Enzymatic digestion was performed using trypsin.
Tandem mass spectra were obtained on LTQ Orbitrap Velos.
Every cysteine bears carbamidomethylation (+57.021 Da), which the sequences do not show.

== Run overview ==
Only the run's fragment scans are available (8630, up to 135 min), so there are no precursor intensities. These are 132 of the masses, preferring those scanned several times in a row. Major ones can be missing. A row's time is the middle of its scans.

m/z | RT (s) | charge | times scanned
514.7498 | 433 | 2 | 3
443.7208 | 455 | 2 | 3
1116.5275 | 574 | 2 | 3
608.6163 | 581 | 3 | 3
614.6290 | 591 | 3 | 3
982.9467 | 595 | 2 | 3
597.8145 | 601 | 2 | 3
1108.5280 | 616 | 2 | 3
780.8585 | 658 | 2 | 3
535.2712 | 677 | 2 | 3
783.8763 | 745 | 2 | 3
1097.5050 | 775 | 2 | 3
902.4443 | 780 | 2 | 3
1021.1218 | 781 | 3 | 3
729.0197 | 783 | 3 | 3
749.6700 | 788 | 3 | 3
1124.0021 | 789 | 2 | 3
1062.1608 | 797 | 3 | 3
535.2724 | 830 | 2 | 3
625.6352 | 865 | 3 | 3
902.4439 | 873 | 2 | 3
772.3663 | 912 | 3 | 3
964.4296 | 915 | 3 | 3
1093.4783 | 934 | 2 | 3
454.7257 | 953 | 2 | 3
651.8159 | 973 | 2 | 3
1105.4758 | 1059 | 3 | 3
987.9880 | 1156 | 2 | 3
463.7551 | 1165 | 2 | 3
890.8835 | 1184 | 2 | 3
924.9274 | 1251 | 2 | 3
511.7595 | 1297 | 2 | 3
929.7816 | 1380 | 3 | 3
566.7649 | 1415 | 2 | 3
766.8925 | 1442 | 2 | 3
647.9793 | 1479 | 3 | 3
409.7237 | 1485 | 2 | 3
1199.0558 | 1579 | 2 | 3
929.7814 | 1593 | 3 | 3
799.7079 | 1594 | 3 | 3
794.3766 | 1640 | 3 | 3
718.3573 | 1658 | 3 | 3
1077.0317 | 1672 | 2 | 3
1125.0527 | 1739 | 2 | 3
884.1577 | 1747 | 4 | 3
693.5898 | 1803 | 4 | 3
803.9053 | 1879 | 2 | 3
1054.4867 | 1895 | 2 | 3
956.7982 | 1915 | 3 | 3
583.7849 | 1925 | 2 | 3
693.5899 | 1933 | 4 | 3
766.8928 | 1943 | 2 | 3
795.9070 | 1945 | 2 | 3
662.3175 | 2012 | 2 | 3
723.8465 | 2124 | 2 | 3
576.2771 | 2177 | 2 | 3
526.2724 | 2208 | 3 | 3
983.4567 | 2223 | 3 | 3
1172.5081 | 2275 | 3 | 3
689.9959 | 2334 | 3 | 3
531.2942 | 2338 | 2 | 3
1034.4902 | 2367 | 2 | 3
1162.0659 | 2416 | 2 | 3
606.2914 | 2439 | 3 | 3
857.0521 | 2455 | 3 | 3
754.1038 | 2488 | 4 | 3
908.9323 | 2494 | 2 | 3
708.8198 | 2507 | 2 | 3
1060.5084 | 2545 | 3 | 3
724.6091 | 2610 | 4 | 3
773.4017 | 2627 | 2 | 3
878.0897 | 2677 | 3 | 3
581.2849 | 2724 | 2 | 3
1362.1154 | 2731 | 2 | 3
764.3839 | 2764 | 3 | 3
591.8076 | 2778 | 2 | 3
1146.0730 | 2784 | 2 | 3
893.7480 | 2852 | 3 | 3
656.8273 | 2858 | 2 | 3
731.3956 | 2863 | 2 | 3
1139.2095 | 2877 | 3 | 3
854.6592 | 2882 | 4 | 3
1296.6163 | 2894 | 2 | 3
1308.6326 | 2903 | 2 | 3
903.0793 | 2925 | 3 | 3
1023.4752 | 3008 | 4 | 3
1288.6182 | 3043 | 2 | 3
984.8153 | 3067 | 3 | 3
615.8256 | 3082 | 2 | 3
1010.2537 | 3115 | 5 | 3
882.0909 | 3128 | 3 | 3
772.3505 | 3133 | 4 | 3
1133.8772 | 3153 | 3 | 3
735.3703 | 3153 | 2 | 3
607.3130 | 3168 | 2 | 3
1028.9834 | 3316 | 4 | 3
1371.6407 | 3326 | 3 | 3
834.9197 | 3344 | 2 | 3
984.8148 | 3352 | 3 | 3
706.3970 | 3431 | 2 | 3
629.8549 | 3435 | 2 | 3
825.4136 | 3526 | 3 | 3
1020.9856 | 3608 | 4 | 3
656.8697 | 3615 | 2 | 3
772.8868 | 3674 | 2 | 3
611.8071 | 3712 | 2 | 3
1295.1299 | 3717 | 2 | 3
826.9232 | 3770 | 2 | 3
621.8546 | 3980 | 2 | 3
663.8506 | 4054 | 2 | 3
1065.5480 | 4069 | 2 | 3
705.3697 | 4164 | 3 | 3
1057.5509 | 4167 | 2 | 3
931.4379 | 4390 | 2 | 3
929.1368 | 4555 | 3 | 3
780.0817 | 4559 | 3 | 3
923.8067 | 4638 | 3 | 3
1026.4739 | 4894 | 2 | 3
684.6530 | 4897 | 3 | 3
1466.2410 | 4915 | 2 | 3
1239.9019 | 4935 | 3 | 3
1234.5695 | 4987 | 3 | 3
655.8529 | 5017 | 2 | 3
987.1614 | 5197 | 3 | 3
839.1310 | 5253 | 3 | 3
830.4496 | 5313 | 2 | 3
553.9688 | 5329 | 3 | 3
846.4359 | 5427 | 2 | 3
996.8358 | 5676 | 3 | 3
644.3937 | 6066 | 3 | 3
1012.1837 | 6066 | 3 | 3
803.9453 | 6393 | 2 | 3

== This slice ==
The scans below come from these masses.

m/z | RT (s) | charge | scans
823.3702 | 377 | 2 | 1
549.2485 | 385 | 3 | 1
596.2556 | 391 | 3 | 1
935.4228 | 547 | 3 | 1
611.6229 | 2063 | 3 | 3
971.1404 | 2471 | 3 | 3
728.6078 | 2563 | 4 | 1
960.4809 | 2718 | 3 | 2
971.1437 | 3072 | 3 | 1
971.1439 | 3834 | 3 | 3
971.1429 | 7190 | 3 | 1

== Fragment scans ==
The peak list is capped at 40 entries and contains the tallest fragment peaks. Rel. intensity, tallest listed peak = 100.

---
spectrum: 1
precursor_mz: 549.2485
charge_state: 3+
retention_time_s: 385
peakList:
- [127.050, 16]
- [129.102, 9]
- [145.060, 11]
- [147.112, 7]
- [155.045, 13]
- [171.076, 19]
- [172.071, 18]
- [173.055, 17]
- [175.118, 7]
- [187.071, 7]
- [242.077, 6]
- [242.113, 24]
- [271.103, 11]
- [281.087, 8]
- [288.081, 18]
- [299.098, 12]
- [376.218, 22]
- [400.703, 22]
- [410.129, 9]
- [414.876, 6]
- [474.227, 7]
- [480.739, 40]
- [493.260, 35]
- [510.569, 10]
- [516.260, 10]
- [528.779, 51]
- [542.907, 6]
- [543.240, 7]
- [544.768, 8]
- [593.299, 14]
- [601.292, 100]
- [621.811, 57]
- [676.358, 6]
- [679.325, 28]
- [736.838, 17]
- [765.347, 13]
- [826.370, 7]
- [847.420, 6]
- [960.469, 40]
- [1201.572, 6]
Likeliest peptide: GNSGEP[Oxidation]GAP[Oxidation]GNKGDTGAK
Reliability: 90%
Peaks accounted for: 147.112: y1, 376.218: y4, 676.358: y7, 847.420: y9, 960.469: y10, 480.739: y10^2, 516.260: y11^2, 544.768: y12^2, 1201.572: y13, 601.292: y13^2, 172.071: b2, 129.102: y1-H2O, 155.045: b2-NH3, 242.077: b3-NH3, 299.098: b4-NH3, 127.050: internal SG-H2O, 145.060: internal SG, 171.076: internal P[Oxidation]G, 173.055: internal GD, 187.071: internal GE, 242.113: internal P[Oxidation]GA

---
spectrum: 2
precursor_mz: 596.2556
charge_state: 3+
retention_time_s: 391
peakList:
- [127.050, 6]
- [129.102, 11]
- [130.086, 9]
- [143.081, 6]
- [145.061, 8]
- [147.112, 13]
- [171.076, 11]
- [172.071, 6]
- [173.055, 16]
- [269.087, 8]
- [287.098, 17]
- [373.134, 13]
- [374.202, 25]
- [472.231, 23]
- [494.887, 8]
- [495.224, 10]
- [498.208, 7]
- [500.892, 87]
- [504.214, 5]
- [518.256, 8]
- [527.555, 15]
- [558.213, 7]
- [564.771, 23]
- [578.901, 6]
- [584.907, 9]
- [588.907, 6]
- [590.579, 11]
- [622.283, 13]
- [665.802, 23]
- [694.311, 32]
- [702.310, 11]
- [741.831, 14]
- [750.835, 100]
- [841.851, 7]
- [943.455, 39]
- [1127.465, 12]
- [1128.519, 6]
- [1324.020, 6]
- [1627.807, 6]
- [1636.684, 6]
Likeliest peptide: DGNP[Oxidation]GSDGQPGRDGSP[Oxidation]GGK
Reliability: 75%
Also possible: other - 25%
Peaks accounted for: 147.112: y1, 374.202: y4, 518.256: y6, 943.455: y10, 472.231: y10^2, 564.771: y12^2, 622.283: y13^2, 665.802: y14^2, 694.311: y15^2, 750.835: y16^2, 500.892: y16^3, 173.055: b2, 287.098: b3, 129.102: y1-H2O, 130.086: y1-NH3, 741.831: y16-H2O^2, 269.087: b3-H2O, 145.061: a2, 590.579: parent-NH3^3, 143.081: internal P[Oxidation]G-CO, 171.076: internal P[Oxidation]G, 172.071: internal GN, 373.134: internal P[Oxidation]GSD, 558.213: internal P[Oxidation]GSDGQ

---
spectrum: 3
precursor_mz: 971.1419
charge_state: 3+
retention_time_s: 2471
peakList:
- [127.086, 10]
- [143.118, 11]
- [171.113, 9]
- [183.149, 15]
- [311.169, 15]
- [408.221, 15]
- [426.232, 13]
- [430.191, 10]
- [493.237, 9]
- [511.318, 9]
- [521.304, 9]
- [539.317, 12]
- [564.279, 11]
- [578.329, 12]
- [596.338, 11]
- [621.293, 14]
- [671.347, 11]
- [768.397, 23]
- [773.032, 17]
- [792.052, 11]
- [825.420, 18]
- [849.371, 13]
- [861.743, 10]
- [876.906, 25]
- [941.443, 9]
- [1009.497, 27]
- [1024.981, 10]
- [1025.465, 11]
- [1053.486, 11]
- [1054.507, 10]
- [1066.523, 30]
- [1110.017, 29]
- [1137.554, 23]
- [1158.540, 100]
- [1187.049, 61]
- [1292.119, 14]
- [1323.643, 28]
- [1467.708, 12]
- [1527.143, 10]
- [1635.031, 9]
Likeliest peptide: GLTGPIGPP[Oxidation]GP[Oxidation]AGAP[Oxidation]GDKGEAGPSGPP[Oxidation]GPTGAR
Reliability: 35%
Also possible: other - 65%
Peaks accounted for: 671.347: y7, 768.397: y8, 825.420: y9, 1009.497: y11, 1066.523: y12, 1137.554: y13, 1024.981: y23^2, 1053.486: y24^2, 1110.017: y25^2, 1158.540: y26^2, 1187.049: y27^2, 1292.119: y29^2, 171.113: b2, 426.232: b5, 539.317: b6, 596.338: b7, 311.169: b4-H2O, 408.221: b5-H2O, 521.304: b6-H2O, 578.329: b7-H2O, 143.118: a2, 511.318: a6, 430.191: internal DKGE

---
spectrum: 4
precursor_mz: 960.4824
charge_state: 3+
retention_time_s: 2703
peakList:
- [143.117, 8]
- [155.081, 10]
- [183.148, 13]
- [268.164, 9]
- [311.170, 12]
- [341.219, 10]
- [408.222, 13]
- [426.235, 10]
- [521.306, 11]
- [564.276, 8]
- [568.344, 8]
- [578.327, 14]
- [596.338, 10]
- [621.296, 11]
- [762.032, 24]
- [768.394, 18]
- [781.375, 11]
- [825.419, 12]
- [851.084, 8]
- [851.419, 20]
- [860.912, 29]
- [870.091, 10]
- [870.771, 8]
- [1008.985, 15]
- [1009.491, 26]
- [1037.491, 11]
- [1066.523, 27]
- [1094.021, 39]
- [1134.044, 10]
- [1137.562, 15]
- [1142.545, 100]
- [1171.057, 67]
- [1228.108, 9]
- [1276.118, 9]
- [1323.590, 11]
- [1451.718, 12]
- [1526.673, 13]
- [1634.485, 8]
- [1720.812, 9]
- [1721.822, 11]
Likeliest peptide: GLTGPIGPP[Oxidation]GPAGAPGDKGEAGPSGPP[Oxidation]GPTGAR
Reliability: 35%
Also possible: other - 65%
Peaks accounted for: 768.394: y8, 825.419: y9, 1066.523: y12, 1137.562: y13, 1451.718: y16, 1720.812: y19, 860.912: y19^2, 1008.985: y23^2, 1037.491: y24^2, 1094.021: y25^2, 1142.545: y26^2, 1171.057: y27^2, 1276.118: y29^2, 870.091: y30^3, 426.235: b5, 596.338: b7, 311.170: b4-H2O, 408.222: b5-H2O, 521.306: b6-H2O, 578.327: b7-H2O, 143.117: a2, 568.344: a7, 155.081: internal GP, 268.164: internal GPI, 1009.491: y23^2+i, 1721.822: y19+i

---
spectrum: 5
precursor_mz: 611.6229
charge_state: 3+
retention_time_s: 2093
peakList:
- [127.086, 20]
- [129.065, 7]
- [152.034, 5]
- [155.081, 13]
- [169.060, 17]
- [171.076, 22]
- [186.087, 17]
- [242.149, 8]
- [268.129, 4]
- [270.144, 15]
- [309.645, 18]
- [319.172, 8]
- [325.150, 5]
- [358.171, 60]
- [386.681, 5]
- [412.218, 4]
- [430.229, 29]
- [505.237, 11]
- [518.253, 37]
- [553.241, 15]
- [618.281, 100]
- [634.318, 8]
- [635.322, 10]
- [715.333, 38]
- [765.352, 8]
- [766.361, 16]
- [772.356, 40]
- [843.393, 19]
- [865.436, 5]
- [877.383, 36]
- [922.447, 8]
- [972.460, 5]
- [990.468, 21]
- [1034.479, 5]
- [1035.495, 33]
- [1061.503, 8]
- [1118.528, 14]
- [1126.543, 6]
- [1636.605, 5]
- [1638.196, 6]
Likeliest peptide: GPP[Oxidation]GPMGPP[Oxidation]GLAGPP[Oxidation]GESGR
Reliability: 70%
Also possible: GP[Oxidation]PGPMGPP[Oxidation]GLAGPP[Oxidation]GESGR - 5%; other - 25%
The fragments leave the site open.
Peaks accounted for, taking the likeliest candidate: 319.172: y3, 505.237: y5, 618.281: y6, 309.645: y6^2, 715.333: y7, 358.171: y7^2, 772.356: y8, 386.681: y8^2, 843.393: y9, 1126.543: y12, 155.081: b2, 268.129: b3, 325.150: b4, 553.241: b6, 877.383: b10, 990.468: b11, 1061.503: b12, 1118.528: b13, 972.460: b11-H2O, 127.086: a2, 129.065: internal AG, 171.076: internal P[Oxidation]G, 242.149: internal GLA, 412.218: internal P[Oxidation]GLAG

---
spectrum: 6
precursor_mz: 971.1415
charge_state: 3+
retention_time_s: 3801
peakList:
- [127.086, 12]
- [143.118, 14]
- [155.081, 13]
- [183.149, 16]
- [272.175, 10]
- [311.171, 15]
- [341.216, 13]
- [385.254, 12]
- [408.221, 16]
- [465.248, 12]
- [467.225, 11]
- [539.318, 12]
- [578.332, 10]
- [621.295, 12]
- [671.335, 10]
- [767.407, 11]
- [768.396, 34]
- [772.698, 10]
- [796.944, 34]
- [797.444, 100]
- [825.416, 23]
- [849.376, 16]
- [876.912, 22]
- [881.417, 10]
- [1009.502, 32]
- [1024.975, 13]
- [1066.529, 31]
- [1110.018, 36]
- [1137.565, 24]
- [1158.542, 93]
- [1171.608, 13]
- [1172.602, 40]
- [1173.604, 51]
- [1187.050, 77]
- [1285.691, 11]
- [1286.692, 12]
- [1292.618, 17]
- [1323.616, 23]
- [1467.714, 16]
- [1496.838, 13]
Likeliest peptide: GLTGPIGPP[Oxidation]GP[Oxidation]AGAP[Oxidation]GDKGEAGPSGPP[Oxidation]GPTGAR
Reliability: 35%
Also possible: other - 65%
Peaks accounted for: 671.335: y7, 768.396: y8, 825.416: y9, 1009.502: y11, 1066.529: y12, 1137.565: y13, 1323.616: y15, 1024.975: y23^2, 1110.018: y25^2, 1158.542: y26^2, 1187.050: y27^2, 539.318: b6, 311.171: b4-H2O, 408.221: b5-H2O, 578.332: b7-H2O, 143.118: a2, 127.086: internal GP-CO, 155.081: internal GP

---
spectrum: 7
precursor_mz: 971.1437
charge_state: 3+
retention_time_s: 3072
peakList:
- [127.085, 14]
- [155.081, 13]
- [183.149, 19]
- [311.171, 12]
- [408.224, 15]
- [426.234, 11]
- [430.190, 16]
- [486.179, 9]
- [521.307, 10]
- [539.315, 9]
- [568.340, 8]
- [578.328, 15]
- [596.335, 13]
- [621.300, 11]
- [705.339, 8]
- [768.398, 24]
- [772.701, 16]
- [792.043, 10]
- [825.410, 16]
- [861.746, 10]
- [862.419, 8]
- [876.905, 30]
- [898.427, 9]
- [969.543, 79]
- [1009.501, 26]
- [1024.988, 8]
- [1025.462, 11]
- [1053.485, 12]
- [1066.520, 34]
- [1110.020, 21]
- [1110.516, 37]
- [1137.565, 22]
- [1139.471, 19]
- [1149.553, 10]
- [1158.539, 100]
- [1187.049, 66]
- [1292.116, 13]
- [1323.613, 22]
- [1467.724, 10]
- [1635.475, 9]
Likeliest peptide: GLTGPIGPP[Oxidation]GP[Oxidation]AGAP[Oxidation]GDKGEAGPSGPP[Oxidation]GPTGAR
Reliability: 35%
Also possible: other - 65%
Peaks accounted for: 768.398: y8, 825.410: y9, 1009.501: y11, 1066.520: y12, 1137.565: y13, 1323.613: y15, 1024.988: y23^2, 1053.485: y24^2, 1110.020: y25^2, 1158.539: y26^2, 1187.049: y27^2, 1292.116: y29^2, 426.234: b5, 539.315: b6, 596.335: b7, 1149.553: y26-H2O^2, 311.171: b4-H2O, 408.224: b5-H2O, 521.307: b6-H2O, 578.328: b7-H2O, 568.340: a7, 127.085: internal GP-CO, 155.081: internal GP, 430.190: internal DKGE, 1110.516: y25^2+i

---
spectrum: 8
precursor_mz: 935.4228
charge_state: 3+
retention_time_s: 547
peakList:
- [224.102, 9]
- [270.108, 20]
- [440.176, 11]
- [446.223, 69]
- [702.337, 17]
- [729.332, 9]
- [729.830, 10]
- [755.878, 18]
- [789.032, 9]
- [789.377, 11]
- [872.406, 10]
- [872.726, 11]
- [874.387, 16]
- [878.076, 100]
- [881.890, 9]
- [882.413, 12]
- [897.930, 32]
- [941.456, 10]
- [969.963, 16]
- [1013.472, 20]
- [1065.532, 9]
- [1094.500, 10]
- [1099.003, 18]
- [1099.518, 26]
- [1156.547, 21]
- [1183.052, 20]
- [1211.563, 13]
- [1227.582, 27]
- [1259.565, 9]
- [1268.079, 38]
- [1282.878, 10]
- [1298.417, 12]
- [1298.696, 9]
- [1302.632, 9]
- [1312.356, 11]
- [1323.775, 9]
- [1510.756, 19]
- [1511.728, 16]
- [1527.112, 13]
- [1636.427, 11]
Likeliest peptide: DGPP[Oxidation]GPAGNSGSP[Oxidation]GNP[Oxidation]GIAGPKGDAGQP[Oxidation]GEK
Reliability: 75%
Also possible: other - 25%
Peaks accounted for: 446.223: y4, 702.337: y7, 874.387: y9, 1099.518: y11, 1156.547: y12, 1227.582: y13, 1510.756: y16, 755.878: y16^2, 897.930: y19^2, 941.456: y20^2, 969.963: y21^2, 1013.472: y22^2, 1099.003: y24^2, 1183.052: y26^2, 1211.563: y27^2, 1268.079: y28^2, 878.076: y29^3, 270.108: b3, 440.176: b5, 1259.565: y28-NH3^2

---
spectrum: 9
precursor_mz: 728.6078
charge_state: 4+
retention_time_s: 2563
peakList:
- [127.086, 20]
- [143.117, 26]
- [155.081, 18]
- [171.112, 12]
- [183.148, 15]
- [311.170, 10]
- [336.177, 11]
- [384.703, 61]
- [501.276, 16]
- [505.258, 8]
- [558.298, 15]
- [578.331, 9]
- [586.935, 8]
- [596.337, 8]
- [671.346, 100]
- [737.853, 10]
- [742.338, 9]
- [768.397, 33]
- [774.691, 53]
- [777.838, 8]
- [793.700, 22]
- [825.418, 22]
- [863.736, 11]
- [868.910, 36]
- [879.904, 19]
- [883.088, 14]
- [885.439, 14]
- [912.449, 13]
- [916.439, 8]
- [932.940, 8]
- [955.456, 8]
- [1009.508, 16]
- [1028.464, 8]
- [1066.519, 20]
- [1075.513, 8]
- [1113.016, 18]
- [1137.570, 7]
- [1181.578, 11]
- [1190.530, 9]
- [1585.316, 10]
Likeliest peptide: GLTGPIGP[Oxidation]P[Oxidation]GPAGAP[Oxidation]GDKGEAGPSGPP[Oxidation]GPTGAR
Reliability: 20%
Also possible: GLTGPIGPP[Oxidation]GP[Oxidation]AGAP[Oxidation]GDKGEAGPSGPP[Oxidation]GPTGAR - 20%; other - 60%
The fragments leave the site open.
Peaks accounted for, taking the likeliest candidate: 501.276: y5, 558.298: y6, 671.346: y7, 336.177: y7^2, 768.397: y8, 384.703: y8^2, 825.418: y9, 912.449: y10, 1009.508: y11, 505.258: y11^2, 1066.519: y12, 1137.570: y13, 868.910: y19^2, 932.940: y21^2, 171.112: b2, 596.337: b7, 311.170: b4-H2O, 578.331: b7-H2O, 143.117: a2, 127.086: internal GP-CO, 155.081: internal GP

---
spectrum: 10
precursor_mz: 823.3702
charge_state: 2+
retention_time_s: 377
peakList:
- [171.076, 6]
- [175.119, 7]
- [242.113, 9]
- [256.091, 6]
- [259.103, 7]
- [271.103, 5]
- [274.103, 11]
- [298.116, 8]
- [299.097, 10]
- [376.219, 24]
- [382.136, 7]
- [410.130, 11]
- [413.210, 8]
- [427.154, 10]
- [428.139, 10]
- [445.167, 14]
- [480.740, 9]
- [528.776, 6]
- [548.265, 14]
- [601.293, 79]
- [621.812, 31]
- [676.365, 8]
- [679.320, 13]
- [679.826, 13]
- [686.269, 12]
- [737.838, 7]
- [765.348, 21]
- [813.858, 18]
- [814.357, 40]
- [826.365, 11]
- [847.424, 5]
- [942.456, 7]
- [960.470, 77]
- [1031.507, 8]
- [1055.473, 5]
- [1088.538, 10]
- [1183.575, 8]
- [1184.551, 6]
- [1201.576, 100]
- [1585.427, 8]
Same neutral mass as scan 1, in a different charge state and at about the same time. Recurring here: scan 1's y4, y7, y9, y10, y10^2, y13 and y13^2.
Likeliest peptide: GNSGEP[Oxidation]GAP[Oxidation]GNKGDTGAK
Reliability: 90%
Peaks accounted for: 376.219: y4, 548.265: y6, 676.365: y7, 847.424: y9, 960.470: y10, 480.740: y10^2, 1031.507: y11, 1088.538: y12, 1201.576: y13, 601.293: y13^2, 737.838: y16^2, 259.103: b3, 445.167: b5, 686.269: b8, 942.456: y10-H2O, 1183.575: y13-H2O, 1184.551: y13-NH3, 298.116: b4-H2O, 299.097: b4-NH3, 427.154: b5-H2O, 428.139: b5-NH3, 171.076: internal P[Oxidation]G, 242.113: internal P[Oxidation]GA, 256.091: internal SGE-H2O, 274.103: internal SGE

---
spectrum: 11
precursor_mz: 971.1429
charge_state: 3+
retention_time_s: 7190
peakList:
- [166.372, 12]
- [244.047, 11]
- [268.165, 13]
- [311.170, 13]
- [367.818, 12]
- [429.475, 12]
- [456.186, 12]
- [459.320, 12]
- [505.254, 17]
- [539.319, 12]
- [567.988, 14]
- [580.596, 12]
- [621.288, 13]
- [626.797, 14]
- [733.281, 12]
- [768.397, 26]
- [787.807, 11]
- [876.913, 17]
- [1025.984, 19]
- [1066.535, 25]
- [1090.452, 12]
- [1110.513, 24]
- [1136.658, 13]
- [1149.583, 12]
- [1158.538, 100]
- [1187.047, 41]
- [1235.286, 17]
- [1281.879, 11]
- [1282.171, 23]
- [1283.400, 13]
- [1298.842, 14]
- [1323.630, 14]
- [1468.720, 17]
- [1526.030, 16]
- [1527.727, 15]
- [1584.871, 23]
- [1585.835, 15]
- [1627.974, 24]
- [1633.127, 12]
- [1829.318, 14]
Likeliest peptide: GLTGPIGP[Oxidation]P[Oxidation]GPAGAP[Oxidation]GDKGEAGPSGPP[Oxidation]GPTGAR
Reliability: 15%
Also possible: GLTGPIGPP[Oxidation]GP[Oxidation]AGAP[Oxidation]GDKGEAGPSGPP[Oxidation]GPTGAR - 15%; other - 70%
The fragments leave the site open.
Peaks accounted for, taking the likeliest candidate: 768.397: y8, 505.254: y11^2, 1066.535: y12, 1323.630: y15, 1158.538: y26^2, 1187.047: y27^2, 539.319: b6, 311.170: b4-H2O, 268.165: internal GPI

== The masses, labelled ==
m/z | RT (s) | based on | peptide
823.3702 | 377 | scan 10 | GNSGEP[Oxidation]GAP[Oxidation]GNKGDTGAK
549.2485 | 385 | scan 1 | GNSGEP[Oxidation]GAP[Oxidation]GNKGDTGAK
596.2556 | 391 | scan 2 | DGNP[Oxidation]GSDGQPGRDGSP[Oxidation]GGK (uncertain)
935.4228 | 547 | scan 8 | DGPP[Oxidation]GPAGNSGSP[Oxidation]GNP[Oxidation]GIAGPKGDAGQP[Oxidation]GEK (uncertain)
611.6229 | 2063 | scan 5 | GPP[Oxidation]GPMGPP[Oxidation]GLAGPP[Oxidation]GESGR (uncertain)
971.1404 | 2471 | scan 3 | GLTGPIGPP[Oxidation]GP[Oxidation]AGAP[Oxidation]GDKGEAGPSGPP[Oxidation]GPTGAR (only a guess)
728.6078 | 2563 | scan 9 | GLTGPIGP[Oxidation]P[Oxidation]GPAGAP[Oxidation]GDKGEAGPSGPP[Oxidation]GPTGAR (only a guess)
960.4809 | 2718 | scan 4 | GLTGPIGPP[Oxidation]GPAGAPGDKGEAGPSGPP[Oxidation]GPTGAR (only a guess)
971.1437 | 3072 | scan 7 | GLTGPIGPP[Oxidation]GP[Oxidation]AGAP[Oxidation]GDKGEAGPSGPP[Oxidation]GPTGAR (only a guess)
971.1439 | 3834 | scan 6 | GLTGPIGPP[Oxidation]GP[Oxidation]AGAP[Oxidation]GDKGEAGPSGPP[Oxidation]GPTGAR (only a guess)
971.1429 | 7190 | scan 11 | GLTGPIGP[Oxidation]P[Oxidation]GPAGAP[Oxidation]GDKGEAGPSGPP[Oxidation]GPTGAR (only a guess)